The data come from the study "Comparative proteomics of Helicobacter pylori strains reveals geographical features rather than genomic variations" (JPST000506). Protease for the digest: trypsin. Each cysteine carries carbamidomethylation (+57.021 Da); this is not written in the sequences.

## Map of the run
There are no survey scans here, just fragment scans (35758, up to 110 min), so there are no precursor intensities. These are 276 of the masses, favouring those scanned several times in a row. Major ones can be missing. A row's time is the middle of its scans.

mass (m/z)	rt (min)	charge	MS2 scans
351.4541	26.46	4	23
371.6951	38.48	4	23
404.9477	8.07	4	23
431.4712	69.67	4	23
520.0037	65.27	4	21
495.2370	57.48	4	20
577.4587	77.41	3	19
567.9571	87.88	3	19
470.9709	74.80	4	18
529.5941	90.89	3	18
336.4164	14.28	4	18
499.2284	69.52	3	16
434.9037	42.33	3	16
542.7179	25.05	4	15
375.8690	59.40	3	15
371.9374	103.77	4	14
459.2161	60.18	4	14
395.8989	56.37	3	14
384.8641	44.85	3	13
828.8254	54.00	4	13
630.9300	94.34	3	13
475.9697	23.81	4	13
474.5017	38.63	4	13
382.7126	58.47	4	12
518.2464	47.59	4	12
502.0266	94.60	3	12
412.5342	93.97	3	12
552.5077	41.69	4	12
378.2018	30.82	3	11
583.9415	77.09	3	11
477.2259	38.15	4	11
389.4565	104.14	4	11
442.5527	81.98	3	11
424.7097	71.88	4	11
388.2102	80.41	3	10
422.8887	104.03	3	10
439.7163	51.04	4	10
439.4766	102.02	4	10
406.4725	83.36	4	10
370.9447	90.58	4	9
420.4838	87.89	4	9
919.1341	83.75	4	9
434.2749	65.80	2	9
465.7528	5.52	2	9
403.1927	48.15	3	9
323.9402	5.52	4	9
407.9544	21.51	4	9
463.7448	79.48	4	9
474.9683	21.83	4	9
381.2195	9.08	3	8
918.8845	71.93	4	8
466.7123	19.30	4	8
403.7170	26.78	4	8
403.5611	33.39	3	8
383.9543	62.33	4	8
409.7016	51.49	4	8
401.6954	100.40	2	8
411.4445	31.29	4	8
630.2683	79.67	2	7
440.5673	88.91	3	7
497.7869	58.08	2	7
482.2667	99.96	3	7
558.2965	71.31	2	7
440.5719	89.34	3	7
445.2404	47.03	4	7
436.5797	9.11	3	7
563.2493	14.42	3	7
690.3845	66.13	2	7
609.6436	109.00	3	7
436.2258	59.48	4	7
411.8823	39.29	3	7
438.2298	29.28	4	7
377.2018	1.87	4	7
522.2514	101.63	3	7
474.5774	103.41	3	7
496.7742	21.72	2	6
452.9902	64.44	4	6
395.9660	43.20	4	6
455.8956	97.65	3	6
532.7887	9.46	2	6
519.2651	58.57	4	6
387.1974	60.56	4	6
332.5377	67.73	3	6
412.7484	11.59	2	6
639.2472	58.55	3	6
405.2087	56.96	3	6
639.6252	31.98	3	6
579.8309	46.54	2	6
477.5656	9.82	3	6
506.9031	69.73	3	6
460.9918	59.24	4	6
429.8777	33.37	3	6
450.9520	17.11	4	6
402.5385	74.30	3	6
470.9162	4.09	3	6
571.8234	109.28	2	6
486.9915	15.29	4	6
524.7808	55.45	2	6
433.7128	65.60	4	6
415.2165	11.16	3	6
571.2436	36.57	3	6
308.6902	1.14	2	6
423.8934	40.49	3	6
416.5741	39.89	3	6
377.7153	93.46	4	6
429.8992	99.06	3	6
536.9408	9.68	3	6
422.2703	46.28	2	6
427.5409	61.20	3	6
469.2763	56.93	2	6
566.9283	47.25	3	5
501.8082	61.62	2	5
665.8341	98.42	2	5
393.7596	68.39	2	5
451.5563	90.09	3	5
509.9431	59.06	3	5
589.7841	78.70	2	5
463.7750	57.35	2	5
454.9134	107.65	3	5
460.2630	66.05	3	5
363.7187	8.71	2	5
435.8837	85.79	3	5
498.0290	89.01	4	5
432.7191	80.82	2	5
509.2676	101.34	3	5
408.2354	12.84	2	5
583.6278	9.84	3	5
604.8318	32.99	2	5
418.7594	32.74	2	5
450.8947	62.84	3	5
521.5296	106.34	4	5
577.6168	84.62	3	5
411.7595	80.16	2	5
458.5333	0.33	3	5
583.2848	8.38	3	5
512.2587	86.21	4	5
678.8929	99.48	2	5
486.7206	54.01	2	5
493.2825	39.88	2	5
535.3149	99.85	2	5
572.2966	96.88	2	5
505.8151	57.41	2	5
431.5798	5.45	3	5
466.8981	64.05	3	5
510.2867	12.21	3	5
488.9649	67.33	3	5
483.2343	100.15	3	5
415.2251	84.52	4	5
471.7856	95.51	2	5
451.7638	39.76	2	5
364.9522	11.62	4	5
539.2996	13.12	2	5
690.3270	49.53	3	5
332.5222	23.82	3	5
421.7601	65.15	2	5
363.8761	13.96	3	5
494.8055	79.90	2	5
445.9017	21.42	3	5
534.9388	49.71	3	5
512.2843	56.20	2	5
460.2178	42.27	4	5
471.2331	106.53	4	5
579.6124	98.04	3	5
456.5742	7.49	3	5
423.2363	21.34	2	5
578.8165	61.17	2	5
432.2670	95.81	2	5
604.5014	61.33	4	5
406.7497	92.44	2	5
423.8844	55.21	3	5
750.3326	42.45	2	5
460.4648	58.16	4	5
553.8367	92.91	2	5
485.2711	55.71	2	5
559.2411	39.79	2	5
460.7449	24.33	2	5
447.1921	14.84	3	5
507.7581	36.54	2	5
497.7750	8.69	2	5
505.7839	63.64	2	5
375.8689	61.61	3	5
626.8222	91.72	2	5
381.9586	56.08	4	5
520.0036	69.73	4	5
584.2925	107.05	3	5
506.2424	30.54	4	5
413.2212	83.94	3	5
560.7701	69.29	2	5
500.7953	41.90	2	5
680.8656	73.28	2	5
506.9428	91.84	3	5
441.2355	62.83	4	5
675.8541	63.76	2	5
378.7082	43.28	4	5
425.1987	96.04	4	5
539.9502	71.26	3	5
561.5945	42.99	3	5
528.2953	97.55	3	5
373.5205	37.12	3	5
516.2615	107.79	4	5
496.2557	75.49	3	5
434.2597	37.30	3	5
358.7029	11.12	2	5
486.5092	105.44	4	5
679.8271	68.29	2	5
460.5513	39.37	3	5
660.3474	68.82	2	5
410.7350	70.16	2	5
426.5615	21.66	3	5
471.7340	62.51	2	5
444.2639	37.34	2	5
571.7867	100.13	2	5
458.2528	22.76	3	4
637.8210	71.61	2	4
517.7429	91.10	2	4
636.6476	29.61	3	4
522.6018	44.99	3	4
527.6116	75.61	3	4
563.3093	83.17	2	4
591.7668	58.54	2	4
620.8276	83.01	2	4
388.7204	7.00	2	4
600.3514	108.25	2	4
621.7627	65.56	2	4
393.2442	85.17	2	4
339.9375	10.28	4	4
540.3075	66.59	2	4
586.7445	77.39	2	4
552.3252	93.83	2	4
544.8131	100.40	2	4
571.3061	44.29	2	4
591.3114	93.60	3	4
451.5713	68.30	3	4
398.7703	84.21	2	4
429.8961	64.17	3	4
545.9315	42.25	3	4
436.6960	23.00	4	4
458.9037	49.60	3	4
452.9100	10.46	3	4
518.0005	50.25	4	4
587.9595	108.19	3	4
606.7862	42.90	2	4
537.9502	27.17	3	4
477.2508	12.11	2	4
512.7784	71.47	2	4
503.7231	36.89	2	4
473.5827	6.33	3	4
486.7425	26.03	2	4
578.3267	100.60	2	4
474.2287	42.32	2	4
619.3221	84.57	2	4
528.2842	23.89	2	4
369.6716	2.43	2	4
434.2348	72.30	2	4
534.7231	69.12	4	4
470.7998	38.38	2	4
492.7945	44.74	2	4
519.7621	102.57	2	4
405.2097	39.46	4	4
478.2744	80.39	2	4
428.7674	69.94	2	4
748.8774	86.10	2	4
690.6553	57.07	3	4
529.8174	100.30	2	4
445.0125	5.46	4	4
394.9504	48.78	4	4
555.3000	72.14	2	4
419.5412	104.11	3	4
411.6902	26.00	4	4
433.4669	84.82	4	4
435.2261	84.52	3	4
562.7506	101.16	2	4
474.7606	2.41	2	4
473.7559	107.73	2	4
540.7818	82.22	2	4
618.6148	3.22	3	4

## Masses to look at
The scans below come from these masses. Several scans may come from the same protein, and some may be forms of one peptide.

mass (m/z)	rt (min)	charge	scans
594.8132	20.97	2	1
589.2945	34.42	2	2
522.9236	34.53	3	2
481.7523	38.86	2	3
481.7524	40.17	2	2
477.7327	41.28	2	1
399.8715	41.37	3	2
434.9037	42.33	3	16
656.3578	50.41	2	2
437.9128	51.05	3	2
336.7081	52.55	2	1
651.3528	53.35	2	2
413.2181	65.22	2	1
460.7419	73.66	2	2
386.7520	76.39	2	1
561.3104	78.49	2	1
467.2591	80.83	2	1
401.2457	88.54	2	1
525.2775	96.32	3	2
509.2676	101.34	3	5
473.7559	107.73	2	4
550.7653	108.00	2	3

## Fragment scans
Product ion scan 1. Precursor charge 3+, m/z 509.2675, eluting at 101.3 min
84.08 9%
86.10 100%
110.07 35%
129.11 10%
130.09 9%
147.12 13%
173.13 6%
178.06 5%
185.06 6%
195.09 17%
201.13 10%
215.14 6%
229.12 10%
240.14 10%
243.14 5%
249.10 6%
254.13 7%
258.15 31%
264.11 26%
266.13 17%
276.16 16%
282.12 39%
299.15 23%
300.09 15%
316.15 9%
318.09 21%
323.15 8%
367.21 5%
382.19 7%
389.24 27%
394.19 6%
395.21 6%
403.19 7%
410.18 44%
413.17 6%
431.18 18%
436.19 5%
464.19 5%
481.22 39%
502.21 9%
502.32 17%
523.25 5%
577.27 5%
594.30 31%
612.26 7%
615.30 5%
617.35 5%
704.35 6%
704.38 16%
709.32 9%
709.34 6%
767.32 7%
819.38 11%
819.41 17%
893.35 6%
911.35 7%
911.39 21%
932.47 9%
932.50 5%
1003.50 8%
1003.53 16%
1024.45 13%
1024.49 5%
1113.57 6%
What each peak is: [(276.16, "y2 +EK"), (389.24, "y3 +L"), (502.32, "y4 +I"), (617.35, "y5 +D"), (704.38, "y6 +S"), (819.41, "y7 +D"), (932.50, "y8 +L"), (1003.53, "y9 +A"), (201.13, "b2 +IS"), (258.15, "b3 +G"), (395.21, "b4 +H"), (523.25, "b5 +Q"), (594.30, "b6 +A"), (1024.49, "b10"), (130.09, "y1-NH3"), (1113.57, "y10-H2O"), (240.14, "b3-H2O"), (577.27, "b6-NH3"), (173.13, "a2"), (264.11, "int. SGH-H2O"), (282.12, "int. SGH"), (316.15, "int. LDS"), (318.09, "int. DSD"), (323.15, "int. GHQ"), (394.19, "int. GHQA"), (410.18, "int. SGHQ"), (431.18, "int. LDSD")]
Assignment: ISGHQALDSDILEK
ID confidence: almost certain, 99%

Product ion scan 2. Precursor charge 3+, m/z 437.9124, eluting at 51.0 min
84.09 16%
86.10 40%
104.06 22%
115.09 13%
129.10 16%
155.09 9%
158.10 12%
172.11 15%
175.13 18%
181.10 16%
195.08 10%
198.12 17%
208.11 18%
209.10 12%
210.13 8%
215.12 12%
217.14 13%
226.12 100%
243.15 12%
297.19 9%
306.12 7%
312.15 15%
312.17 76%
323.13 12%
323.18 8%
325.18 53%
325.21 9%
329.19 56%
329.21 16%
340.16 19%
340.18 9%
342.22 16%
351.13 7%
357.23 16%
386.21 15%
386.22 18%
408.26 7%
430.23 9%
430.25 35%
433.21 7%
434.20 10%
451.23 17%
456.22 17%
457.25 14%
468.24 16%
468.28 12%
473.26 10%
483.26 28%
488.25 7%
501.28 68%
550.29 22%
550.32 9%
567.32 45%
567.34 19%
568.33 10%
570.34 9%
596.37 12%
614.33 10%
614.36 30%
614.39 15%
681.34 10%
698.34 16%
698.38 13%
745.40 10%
What each peak is: [(329.19, "y3 +PGR"), (430.25, "y4 +T"), (501.28, "y5 +A"), (614.36, "y6 +I"), (745.40, "y7 +M"), (567.32, "b5"), (312.17, "y3-NH3"), (483.26, "y5-H2O"), (226.12, "b2-NH3"), (451.23, "b4-NH3"), (550.29, "b5-NH3"), (681.34, "b6-NH3"), (325.18, "int. PQV"), (340.16, "int. NPQ"), (456.22, "int. PQVM")]
Assignment: KNPQVMIATPGR
ID confidence: highly likely, 90%

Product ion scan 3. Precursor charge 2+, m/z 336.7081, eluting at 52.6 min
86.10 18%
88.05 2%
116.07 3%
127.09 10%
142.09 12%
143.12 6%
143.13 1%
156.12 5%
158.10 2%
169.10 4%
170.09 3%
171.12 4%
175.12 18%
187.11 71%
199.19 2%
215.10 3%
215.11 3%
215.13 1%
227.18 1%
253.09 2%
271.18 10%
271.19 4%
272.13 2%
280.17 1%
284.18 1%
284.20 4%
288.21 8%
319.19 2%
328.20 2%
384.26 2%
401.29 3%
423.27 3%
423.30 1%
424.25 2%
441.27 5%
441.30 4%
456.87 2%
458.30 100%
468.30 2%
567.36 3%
What each peak is: none made
Assignment: unidentified

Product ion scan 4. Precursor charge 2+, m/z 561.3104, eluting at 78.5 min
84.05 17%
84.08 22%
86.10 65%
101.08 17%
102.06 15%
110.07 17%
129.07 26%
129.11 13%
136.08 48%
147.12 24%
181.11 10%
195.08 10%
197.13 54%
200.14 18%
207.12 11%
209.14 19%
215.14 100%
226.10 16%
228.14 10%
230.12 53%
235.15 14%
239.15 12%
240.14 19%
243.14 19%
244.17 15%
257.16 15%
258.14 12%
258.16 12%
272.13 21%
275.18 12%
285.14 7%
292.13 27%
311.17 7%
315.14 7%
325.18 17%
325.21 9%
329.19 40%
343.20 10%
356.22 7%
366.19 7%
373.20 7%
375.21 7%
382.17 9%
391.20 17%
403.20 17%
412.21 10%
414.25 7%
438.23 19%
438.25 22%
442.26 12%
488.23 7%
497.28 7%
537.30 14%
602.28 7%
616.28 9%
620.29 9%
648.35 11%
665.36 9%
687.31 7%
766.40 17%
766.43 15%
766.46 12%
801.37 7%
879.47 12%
What each peak is: [(275.18, "y2 +QK"), (438.23, "y3 +Y"), (537.30, "y4 +V"), (665.36, "y5 +Q"), (766.40, "y6 +T"), (243.14, "b2 +EI"), (356.22, "b3 +I"), (258.14, "y2-NH3"), (215.14, "a2"), (442.26, "int. ITQV"), (86.10, "L/I immonium"), (136.08, "Y immonium")]
Assignment: EIITQVYQK
ID confidence: almost certain, 99%

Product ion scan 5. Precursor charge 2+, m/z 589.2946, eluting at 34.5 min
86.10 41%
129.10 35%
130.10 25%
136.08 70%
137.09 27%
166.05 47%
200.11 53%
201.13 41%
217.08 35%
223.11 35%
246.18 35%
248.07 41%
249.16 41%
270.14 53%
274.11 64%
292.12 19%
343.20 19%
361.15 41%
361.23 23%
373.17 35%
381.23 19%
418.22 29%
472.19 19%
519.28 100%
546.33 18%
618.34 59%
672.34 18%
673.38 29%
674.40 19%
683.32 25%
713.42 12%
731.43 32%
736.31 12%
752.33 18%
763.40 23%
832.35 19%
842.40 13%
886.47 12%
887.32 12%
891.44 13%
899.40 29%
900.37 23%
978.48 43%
What each peak is: [(246.18, "y2 +VK"), (418.22, "y4 +GD"), (519.28, "y5 +T"), (618.34, "y6 +V"), (731.43, "y7 +L"), (978.48, "y9 +SC"), (343.20, "y3-H2O"), (713.42, "y7-H2O"), (373.17, "int. VTGD")]
Assignment: AQSCLVTGDVK
ID confidence: almost certain, 99%

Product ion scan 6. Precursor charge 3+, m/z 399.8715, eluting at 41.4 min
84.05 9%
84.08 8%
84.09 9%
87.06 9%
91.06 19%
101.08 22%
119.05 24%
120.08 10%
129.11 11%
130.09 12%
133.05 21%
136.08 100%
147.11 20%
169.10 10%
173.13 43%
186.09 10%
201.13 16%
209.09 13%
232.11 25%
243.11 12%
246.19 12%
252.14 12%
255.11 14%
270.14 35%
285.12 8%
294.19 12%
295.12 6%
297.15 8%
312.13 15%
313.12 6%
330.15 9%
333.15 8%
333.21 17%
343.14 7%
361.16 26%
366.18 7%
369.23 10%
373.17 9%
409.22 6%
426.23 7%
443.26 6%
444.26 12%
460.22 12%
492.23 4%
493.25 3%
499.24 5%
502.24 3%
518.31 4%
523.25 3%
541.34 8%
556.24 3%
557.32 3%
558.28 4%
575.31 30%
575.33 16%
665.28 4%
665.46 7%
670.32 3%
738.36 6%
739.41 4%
What each peak is: [(147.11, "y1 +K"), (246.19, "y2 +V"), (333.21, "y3 +S"), (575.31, "y6 +GGQ"), (499.24, "y9^2+ +CVY"), (201.13, "b2 +TV"), (361.16, "b3 +C"), (460.22, "b4 +V"), (443.26, "y4-H2O"), (444.26, "y4-NH3"), (557.32, "y6-H2O"), (558.28, "y6-NH3"), (343.14, "b3-H2O"), (173.13, "a2"), (333.15, "a3"), (330.15, "int. GGQS"), (136.08, "Y immonium")]
Assignment: TVCVYGGQSVK
ID confidence: almost certain, 99%

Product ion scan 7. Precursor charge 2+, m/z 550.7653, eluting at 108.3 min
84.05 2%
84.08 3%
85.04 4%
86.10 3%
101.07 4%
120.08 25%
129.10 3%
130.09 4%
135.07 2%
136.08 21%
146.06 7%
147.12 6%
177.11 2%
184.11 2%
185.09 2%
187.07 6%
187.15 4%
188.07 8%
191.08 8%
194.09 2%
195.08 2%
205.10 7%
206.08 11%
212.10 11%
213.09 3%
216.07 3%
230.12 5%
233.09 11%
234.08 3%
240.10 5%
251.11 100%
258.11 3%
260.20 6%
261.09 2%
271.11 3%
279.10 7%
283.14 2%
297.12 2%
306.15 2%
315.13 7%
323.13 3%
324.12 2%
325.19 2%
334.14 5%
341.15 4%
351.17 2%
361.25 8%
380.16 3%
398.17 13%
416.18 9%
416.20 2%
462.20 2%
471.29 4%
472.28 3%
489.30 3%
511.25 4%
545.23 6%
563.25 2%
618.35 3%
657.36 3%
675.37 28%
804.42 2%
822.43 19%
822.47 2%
What each peak is: [(147.12, "y1 +K"), (260.20, "y2 +I"), (361.25, "y3 +T"), (489.30, "y4 +Q"), (618.35, "y5 +E"), (675.37, "y6 +G"), (822.43, "y7 +F"), (279.10, "b2 +DY"), (129.10, "y1-H2O"), (471.29, "y4-H2O"), (472.28, "y4-NH3"), (657.36, "y6-H2O"), (804.42, "y7-H2O"), (261.09, "b2-H2O"), (251.11, "a2"), (398.17, "a3"), (187.07, "int. GE"), (205.10, "int. FG"), (212.10, "int. QT-H2O"), (230.12, "int. QT"), (258.11, "int. EQ"), (297.12, "int. GEQ-H2O"), (315.13, "int. GEQ"), (334.14, "int. FGE"), (416.18, "int. GEQT"), (462.20, "int. FGEQ"), (136.08, "Y immonium")]
Assignment: DYFGEQTIK
ID confidence: almost certain, 99%

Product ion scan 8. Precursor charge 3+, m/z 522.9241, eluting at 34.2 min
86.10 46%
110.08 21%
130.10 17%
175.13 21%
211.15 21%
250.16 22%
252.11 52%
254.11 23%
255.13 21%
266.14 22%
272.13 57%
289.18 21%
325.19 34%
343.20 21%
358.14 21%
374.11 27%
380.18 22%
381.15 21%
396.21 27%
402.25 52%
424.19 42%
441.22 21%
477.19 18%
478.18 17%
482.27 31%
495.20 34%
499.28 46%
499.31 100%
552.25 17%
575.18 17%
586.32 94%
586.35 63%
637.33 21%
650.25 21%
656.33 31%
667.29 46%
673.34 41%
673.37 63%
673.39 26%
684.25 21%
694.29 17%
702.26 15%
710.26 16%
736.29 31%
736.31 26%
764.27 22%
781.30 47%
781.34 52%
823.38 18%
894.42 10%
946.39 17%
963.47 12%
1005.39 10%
What each peak is: [(402.25, "y3 +LNR"), (499.31, "y4 +P"), (586.35, "y5 +S"), (673.37, "y6 +S"), (424.19, "b4"), (552.25, "b5 +Q"), (667.29, "b6 +D"), (781.34, "b7 +N"), (894.42, "b8 +L"), (272.13, "y2-NH3"), (482.27, "y4-NH3"), (650.25, "b6-NH3"), (325.19, "int. PLN"), (358.14, "int. QDN"), (381.15, "int. HQD"), (110.08, "H immonium")]
Assignment: ATNHQDNLSSPLNR
ID confidence: highly likely, 90%

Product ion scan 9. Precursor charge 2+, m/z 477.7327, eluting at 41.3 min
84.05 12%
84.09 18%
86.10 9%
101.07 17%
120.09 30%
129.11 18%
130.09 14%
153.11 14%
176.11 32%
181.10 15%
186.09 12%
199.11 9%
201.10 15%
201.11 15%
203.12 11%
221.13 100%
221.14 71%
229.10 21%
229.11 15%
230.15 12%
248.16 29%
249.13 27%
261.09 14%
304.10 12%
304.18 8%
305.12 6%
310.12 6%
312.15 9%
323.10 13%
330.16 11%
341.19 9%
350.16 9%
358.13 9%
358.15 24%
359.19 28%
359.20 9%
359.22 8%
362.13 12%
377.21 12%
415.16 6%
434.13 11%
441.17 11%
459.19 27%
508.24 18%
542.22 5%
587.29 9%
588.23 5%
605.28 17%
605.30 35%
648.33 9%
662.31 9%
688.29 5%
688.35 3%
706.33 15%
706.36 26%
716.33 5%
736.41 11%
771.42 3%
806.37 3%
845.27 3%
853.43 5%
What each peak is: [(248.16, "y2 +TK"), (377.21, "y3 +E"), (508.24, "y4 +M"), (605.30, "y5 +P"), (706.36, "y6 +T"), (853.43, "y7 +F"), (249.13, "b2 +TF"), (230.15, "y2-H2O"), (359.20, "y3-H2O"), (587.29, "y5-H2O"), (688.35, "y6-H2O"), (221.13, "a2")]
Assignment: TFTPMETK
ID confidence: almost certain, 99%

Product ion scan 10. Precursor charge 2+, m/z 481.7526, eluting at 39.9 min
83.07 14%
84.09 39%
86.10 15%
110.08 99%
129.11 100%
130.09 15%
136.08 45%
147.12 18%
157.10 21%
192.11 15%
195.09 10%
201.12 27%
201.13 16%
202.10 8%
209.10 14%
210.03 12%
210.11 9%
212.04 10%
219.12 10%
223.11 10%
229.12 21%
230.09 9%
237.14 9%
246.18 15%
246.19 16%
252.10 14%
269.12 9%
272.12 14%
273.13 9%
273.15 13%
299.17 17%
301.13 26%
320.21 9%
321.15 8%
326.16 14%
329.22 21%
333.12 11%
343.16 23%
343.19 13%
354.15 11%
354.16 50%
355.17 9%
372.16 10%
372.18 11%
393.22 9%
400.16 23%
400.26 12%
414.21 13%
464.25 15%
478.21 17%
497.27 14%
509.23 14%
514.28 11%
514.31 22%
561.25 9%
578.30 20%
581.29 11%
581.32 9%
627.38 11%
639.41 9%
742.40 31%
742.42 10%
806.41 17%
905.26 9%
What each peak is: [(246.18, "y2 +VK"), (393.22, "y3 +M(ox)"), (464.25, "y4 +A"), (578.30, "y5 +N"), (806.41, "y7 +DI"), (157.10, "b2 +GV"), (272.12, "b3 +D"), (329.22, "y3-CH4SO"), (627.38, "y6-CH4SO"), (86.10, "L/I immonium")]
Assignment: GVDINAM(ox)VK
ID confidence: highly likely, 90%

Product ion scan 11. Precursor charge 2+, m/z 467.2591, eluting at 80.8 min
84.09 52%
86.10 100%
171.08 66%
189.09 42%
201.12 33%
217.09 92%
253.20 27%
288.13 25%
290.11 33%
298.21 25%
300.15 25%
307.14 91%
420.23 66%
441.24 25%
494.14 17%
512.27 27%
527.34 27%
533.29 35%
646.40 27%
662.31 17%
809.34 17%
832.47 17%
What each peak is: [(307.14, "y2 +CK"), (420.23, "y3 +L"), (646.40, "y5 +LI"), (832.47, "y7 +DA"), (217.09, "b2 +TD"), (290.11, "y2-NH3"), (189.09, "a2")]
Assignment: TDALILCK
ID confidence: almost certain, 99%

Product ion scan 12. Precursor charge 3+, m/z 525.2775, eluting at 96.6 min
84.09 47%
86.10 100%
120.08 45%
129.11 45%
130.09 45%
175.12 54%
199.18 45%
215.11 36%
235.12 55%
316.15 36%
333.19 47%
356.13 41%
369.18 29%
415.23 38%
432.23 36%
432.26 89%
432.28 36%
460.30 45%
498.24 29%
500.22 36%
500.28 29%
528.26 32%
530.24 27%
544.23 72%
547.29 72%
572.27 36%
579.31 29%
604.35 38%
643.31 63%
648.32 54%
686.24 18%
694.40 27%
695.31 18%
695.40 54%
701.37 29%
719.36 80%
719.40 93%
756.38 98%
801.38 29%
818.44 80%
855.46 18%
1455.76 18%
What each peak is: [(175.12, "y1 +R"), (333.19, "y3 +AS"), (432.26, "y4 +V"), (547.29, "y5 +D"), (648.32, "y6 +T"), (719.36, "y7 +A"), (818.44, "y8 +V"), (215.11, "b4^2+"), (544.23, "b5 +D"), (643.31, "b6 +V"), (756.38, "b7 +L"), (855.46, "b8 +V"), (415.23, "y4-NH3"), (316.15, "y6-NH3^2+")]
Assignment: KNDADVLVATDVASR
ID confidence: almost certain, 99%

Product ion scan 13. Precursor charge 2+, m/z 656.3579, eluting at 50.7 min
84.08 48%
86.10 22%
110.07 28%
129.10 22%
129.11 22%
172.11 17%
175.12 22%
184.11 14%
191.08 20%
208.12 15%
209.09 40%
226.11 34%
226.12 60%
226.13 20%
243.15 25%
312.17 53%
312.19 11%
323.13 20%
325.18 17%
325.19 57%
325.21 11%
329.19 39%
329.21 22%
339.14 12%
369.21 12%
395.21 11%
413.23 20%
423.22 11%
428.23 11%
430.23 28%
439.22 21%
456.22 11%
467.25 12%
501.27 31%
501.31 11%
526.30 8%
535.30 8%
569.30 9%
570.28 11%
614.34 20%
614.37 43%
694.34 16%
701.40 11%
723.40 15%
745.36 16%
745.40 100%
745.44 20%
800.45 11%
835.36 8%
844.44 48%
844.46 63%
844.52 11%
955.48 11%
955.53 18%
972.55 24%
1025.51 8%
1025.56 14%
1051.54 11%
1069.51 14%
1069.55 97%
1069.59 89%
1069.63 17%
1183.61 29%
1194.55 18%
Same neutral mass as scan 2, in a different charge state and at about the same time. Recurring here: scan 2's y3, y5, y6 and y7.
What each peak is: [(175.12, "y1 +R"), (329.19, "y3 +PG"), (430.23, "y4 +T"), (501.27, "y5 +A"), (614.37, "y6 +I"), (745.40, "y7 +M"), (844.46, "y8 +V"), (972.55, "y9 +Q"), (1069.59, "y10 +P"), (535.30, "y10^2+"), (1183.61, "y11 +N"), (569.30, "b11^2+"), (312.17, "y3-NH3"), (1051.54, "y10-H2O"), (526.30, "y10-H2O^2+"), (226.12, "b2-NH3"), (456.22, "int. PQVM"), (129.11, "R immonium")]
Assignment: KNPQVMIATPGR
ID confidence: almost certain, 99%

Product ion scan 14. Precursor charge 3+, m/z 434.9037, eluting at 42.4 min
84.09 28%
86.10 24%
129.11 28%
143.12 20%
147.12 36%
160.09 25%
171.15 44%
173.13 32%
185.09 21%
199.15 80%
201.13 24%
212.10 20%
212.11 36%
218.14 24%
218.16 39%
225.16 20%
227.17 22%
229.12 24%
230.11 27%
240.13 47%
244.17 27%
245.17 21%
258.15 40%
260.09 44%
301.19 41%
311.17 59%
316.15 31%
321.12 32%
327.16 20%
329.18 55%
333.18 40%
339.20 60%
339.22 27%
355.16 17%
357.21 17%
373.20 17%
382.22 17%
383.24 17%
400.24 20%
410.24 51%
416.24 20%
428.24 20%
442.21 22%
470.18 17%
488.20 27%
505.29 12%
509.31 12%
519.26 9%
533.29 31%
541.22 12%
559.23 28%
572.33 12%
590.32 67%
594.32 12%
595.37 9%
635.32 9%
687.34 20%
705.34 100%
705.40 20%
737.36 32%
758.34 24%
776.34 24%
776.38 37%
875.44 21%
What each peak is: [(333.18, "y3 +DAK"), (533.29, "y5 +SL"), (590.32, "y6 +G"), (705.34, "y7 +N(deam)"), (776.38, "y8 +A"), (875.44, "y9 +V"), (199.15, "b2 +VV"), (357.21, "b4 +AS"), (201.13, "y2-NH3"), (316.15, "y3-NH3"), (687.34, "y7-H2O"), (339.20, "b4-H2O"), (410.24, "b5-H2O"), (509.31, "b6-H2O"), (171.15, "a2"), (230.11, "int. ASA"), (329.18, "int. VASA")]
Assignment: VVASAVAN(deam)GSLDAK
ID confidence: almost certain, 99%

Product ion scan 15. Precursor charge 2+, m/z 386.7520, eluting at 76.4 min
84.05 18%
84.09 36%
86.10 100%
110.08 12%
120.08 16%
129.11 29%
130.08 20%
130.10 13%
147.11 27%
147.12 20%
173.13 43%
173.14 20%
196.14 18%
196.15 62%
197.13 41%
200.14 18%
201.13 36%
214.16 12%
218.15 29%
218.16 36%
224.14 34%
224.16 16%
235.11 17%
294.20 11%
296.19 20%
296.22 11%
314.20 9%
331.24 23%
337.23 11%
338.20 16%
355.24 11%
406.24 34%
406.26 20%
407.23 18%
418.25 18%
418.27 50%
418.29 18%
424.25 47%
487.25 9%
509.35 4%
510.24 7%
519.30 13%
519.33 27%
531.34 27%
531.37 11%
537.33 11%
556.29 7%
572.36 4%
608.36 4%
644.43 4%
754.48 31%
What each peak is: [(147.11, "y1 +K"), (218.15, "y2 +A"), (418.27, "y4 +SI"), (531.34, "y5 +L"), (644.43, "y6 +L"), (355.24, "b3 +QLL"), (130.08, "y1-NH3"), (314.20, "y3-NH3"), (224.14, "b2-H2O"), (337.23, "b3-H2O"), (338.20, "b3-NH3"), (424.25, "b4-H2O"), (537.33, "b5-H2O"), (608.36, "b6-H2O")]
Assignment: QLLSIAK
ID confidence: highly likely, 85%

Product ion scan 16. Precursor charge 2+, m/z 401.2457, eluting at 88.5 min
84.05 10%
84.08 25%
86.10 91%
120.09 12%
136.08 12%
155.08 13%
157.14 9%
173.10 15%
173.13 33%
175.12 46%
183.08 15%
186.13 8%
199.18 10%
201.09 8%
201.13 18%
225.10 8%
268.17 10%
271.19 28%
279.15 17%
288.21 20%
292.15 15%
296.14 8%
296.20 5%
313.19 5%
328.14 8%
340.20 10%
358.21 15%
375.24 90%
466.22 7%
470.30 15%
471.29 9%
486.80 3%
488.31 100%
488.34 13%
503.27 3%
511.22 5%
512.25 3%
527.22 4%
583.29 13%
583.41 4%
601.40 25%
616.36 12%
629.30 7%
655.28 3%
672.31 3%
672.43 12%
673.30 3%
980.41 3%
What each peak is: [(175.12, "y1 +R"), (375.24, "y3 +SI"), (488.31, "y4 +I"), (601.40, "y5 +I"), (672.43, "y6 +A"), (201.09, "b2 +EA"), (358.21, "y3-NH3"), (470.30, "y4-H2O"), (471.29, "y4-NH3"), (183.08, "b2-H2O")]
Assignment: EAIISIR
ID confidence: about even, 50%
Not ruled out: EAIISLR, about even, 50%
Leucine and isoleucine cannot be told apart here.

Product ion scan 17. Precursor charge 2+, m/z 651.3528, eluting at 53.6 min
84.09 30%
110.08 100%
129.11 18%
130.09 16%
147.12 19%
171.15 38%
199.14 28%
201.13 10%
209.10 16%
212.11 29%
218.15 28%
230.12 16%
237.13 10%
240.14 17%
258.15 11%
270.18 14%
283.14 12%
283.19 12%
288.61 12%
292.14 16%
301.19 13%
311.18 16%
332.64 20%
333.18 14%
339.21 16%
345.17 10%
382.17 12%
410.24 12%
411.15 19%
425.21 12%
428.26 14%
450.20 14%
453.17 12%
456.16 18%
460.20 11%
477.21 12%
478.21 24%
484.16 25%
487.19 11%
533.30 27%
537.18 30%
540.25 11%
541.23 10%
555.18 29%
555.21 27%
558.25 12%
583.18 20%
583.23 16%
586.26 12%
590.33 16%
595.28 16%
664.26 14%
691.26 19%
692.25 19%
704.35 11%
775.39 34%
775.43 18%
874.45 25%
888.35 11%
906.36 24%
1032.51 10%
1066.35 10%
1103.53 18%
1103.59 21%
Compared with scan 14, the neutral mass is about 1.00 Da lighter. Recurring here: that scan's b2, y3 and y5. Shifted by that mass: scan 14's y7 to 704.35, y8 to 775.39, y9 to 874.45.
What each peak is: [(218.15, "y2 +AK"), (333.18, "y3 +D"), (533.30, "y5 +SL"), (704.35, "y7 +NG"), (775.39, "y8 +A"), (874.45, "y9 +V"), (199.14, "b2 +VV"), (270.18, "b3 +A"), (410.24, "b5-H2O")]
Assignment: VVASAVANGSLDAK
ID confidence: almost certain, 99%

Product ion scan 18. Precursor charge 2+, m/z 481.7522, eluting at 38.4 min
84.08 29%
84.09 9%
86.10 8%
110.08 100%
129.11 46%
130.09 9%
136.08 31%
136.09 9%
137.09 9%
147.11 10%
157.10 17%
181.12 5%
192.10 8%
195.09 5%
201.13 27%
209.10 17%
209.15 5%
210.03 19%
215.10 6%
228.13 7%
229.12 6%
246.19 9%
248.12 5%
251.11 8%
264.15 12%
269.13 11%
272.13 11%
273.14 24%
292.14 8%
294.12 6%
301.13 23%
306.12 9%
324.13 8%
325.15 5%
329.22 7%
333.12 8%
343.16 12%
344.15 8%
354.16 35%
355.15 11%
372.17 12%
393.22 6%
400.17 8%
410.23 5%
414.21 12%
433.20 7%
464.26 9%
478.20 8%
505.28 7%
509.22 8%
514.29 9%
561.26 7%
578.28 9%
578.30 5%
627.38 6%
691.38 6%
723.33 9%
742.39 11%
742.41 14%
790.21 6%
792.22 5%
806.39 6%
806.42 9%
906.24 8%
The same precursor as scan 10, but 2 min earlier. The peaks in common include that scan's b2, b3, y3, y4, y5 and y7.
What each peak is: [(147.11, "y1 +K"), (393.22, "y3 +M(ox)V"), (464.26, "y4 +A"), (578.30, "y5 +N"), (691.38, "y6 +I"), (806.39, "y7 +D"), (157.10, "b2 +GV"), (272.13, "b3 +D"), (329.22, "y3-CH4SO"), (86.10, "L/I immonium")]
Assignment: GVDINAM(ox)VK
ID confidence: highly likely, 90%

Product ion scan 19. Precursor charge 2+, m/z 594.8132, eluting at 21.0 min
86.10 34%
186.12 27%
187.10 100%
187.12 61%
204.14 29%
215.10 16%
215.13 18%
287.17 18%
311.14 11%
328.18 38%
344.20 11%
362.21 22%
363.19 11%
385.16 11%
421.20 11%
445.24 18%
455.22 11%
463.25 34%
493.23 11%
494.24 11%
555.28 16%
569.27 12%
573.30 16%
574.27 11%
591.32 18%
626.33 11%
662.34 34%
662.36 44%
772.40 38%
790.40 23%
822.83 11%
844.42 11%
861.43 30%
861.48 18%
What each peak is: [(204.14, "y2 +GK"), (463.25, "y5 +TGT"), (662.34, "y7 +AQ"), (790.40, "y8 +Q"), (861.43, "y9 +A"), (215.10, "b2 +DV"), (328.18, "b3 +I"), (186.12, "y2-H2O"), (287.17, "y3-H2O"), (445.24, "y5-H2O"), (573.30, "y6-H2O"), (772.40, "y8-H2O"), (844.42, "y9-NH3"), (187.10, "a2")]
Assignment: DVIAQAQTGTGK
ID confidence: almost certain, 99%

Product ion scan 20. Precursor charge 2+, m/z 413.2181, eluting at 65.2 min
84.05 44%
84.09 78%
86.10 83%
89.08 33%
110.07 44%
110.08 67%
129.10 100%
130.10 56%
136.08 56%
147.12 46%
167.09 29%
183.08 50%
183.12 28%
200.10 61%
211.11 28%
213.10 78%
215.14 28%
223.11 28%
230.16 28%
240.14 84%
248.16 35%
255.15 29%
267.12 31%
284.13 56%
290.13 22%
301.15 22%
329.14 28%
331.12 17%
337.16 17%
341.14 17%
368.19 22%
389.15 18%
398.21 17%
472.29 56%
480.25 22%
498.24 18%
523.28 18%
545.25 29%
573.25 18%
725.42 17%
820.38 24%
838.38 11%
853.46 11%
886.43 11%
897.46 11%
What each peak is: none made
Assignment: unknown

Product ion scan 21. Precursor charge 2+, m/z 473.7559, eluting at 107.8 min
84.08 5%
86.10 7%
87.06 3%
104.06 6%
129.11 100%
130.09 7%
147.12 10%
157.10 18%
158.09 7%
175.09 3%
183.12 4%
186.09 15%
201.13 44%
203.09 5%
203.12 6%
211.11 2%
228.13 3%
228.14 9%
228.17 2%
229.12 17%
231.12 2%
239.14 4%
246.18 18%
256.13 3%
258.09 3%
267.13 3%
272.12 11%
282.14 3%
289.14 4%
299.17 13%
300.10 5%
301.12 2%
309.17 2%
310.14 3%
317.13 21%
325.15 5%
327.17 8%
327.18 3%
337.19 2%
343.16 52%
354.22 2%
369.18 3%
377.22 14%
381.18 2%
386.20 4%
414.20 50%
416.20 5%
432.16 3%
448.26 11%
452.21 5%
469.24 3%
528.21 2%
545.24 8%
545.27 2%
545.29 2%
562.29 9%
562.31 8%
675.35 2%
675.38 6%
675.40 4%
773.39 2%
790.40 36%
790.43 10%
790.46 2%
Compared with scan 18, the neutral mass is about 15.99 Da lighter. Recurring here: scan 18's b2 and b3. Moved by the same mass: scan 18's y3 to 377.22, y4 to 448.26, y5 to 562.31, y6 to 675.38, y7 to 790.40.
What each peak is: [(246.18, "y2 +VK"), (377.22, "y3 +M"), (448.26, "y4 +A"), (562.31, "y5 +N"), (675.38, "y6 +I"), (790.40, "y7 +D"), (157.10, "b2 +GV"), (272.12, "b3 +D"), (545.27, "y5-NH3"), (773.39, "y7-NH3")]
Assignment: GVDINAMVK
ID confidence: almost certain, 99%

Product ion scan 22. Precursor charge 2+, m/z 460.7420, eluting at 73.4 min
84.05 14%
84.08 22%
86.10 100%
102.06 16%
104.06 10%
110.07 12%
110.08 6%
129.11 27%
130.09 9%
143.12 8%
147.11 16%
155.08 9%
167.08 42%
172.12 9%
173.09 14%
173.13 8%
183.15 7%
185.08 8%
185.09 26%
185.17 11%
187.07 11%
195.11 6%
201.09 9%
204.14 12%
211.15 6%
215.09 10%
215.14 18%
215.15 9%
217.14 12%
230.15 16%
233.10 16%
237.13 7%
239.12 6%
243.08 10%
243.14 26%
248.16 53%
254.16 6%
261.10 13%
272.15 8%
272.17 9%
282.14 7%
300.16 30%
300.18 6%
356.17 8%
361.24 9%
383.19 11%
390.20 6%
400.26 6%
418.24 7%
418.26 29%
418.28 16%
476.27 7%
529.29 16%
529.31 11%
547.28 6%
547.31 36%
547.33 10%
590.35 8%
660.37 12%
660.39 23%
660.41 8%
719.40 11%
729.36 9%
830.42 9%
What each peak is: [(147.11, "y1 +K"), (248.16, "y2 +T"), (361.24, "y3 +L"), (418.26, "y4 +G"), (547.31, "y5 +E"), (660.39, "y6 +I"), (130.09, "y1-NH3"), (230.15, "y2-H2O"), (400.26, "y4-H2O"), (529.29, "y5-H2O"), (243.08, "b2-H2O"), (233.10, "a2")]
Assignment: EMIEGLTK
ID confidence: highly likely, 95%

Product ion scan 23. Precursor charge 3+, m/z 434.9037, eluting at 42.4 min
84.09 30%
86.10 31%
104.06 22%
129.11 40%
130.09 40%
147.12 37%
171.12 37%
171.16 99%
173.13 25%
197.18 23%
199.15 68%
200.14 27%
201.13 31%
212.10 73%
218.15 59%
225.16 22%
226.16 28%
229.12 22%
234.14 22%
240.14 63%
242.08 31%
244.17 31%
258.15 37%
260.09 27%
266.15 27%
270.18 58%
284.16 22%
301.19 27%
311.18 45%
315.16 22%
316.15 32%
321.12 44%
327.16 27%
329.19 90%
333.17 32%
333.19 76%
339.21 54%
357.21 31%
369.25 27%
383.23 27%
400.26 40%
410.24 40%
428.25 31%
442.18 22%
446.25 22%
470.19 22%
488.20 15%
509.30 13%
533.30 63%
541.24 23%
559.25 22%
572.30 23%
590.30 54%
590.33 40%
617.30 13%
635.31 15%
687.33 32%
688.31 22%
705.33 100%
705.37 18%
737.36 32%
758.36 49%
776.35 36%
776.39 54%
Same precursor as scan 14 and at about the same time. Recurring here: that scan's b2, b4, y5, y6, y7 and y8.
What each peak is: [(218.15, "y2 +AK"), (533.30, "y5 +SLD"), (590.33, "y6 +G"), (705.33, "y7 +N(deam)"), (776.39, "y8 +A"), (199.15, "b2 +VV"), (270.18, "b3 +A"), (357.21, "b4 +S"), (428.25, "b5 +A"), (200.14, "y2-H2O"), (201.13, "y2-NH3"), (315.16, "y3-H2O"), (316.15, "y3-NH3"), (258.15, "y5-H2O^2+"), (572.30, "y6-H2O"), (687.33, "y7-H2O"), (688.31, "y7-NH3"), (758.36, "y8-H2O"), (339.21, "b4-H2O"), (410.24, "b5-H2O"), (509.30, "b6-H2O"), (400.26, "a5")]
Assignment: VVASAVAN(deam)GSLDAK
ID confidence: highly likely, 85%
Not ruled out: VVASAVANGSLDAK via the M+1 peak, less likely, 10%
The extra dalton could be deamidation or an isotope peak.

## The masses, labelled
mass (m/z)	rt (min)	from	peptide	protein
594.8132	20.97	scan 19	DVIAQAQTGTGK	rhpA
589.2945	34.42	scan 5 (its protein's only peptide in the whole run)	AQSCLVTGDVK	GTP cyclohydrolase 1 type 2 homolog (A0AAE7PF25) (rests on one peptide)
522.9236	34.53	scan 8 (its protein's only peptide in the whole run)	ATNHQDNLSSPLNR	Lipoprotein (A0A7K1NZE9) (rests on one peptide)
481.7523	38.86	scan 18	GVDINAM(ox)VK	a variant or close relative of ABC transporter substrate-binding protein (A0AAE7TS00)
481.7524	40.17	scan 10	GVDINAM(ox)VK	a variant or close relative of ABC transporter substrate-binding protein (A0AAE7TS00)
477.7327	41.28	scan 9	TFTPMETK	PBP1
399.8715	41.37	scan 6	TVCVYGGQSVK	rhpA
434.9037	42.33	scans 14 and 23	VVASAVAN(deam)GSLDAK	rplV
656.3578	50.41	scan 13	KNPQVMIATPGR	rhpA
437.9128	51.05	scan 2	KNPQVMIATPGR	rhpA
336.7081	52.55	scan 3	not assigned	-
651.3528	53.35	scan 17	VVASAVANGSLDAK	rplV
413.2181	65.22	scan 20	not assigned	-
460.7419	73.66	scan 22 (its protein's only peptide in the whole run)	EMIEGLTK	Sec translocon accessory complex subunit YajC (A0A2A6T507) (rests on one peptide)
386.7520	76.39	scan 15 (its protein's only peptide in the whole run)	QLLSIAK	ispH (rests on one peptide)
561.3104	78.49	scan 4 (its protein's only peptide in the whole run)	EIITQVYQK	CusA/CzcA family heavy metal efflux RND transporter (A0AAN1MWU2) (rests on one peptide)
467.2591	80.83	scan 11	TDALILCK	VacB/RNase II family 3'-5' exoribonuclease (A0AAE7P5V4)
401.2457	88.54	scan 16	EAIISIR (I or L uncertain)	PBP1
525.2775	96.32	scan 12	KNDADVLVATDVASR	rhpA
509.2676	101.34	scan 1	ISGHQALDSDILEK	ABC transporter substrate-binding protein (A0AAE7TS00)
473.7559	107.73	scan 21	GVDINAMVK	a variant or close relative of ABC transporter substrate-binding protein (A0AAE7TS00)
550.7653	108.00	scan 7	DYFGEQTIK	ABC transporter substrate-binding protein (A0AAE7TS00)

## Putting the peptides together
- Scans 1, 7, 10, 18 and 21: 3 peptides of ABC transporter substrate-binding protein (HG562_07875, A0AAE7TS00) or of its close relatives.
- Scans 2, 6, 12, 13 and 19: 4 peptides of DEAD-box ATP-dependent RNA helicase RhpA (rhpA, O25029). These scans cover residues 59-70, 118-128, 136-147 and 305-319 of its 492 residues.
- Scans 9 and 16: 2 peptides of Penicillin binding protein (PBP1, Q8L105). These scans cover residues 143-149 and 512-519 of its 660 residues.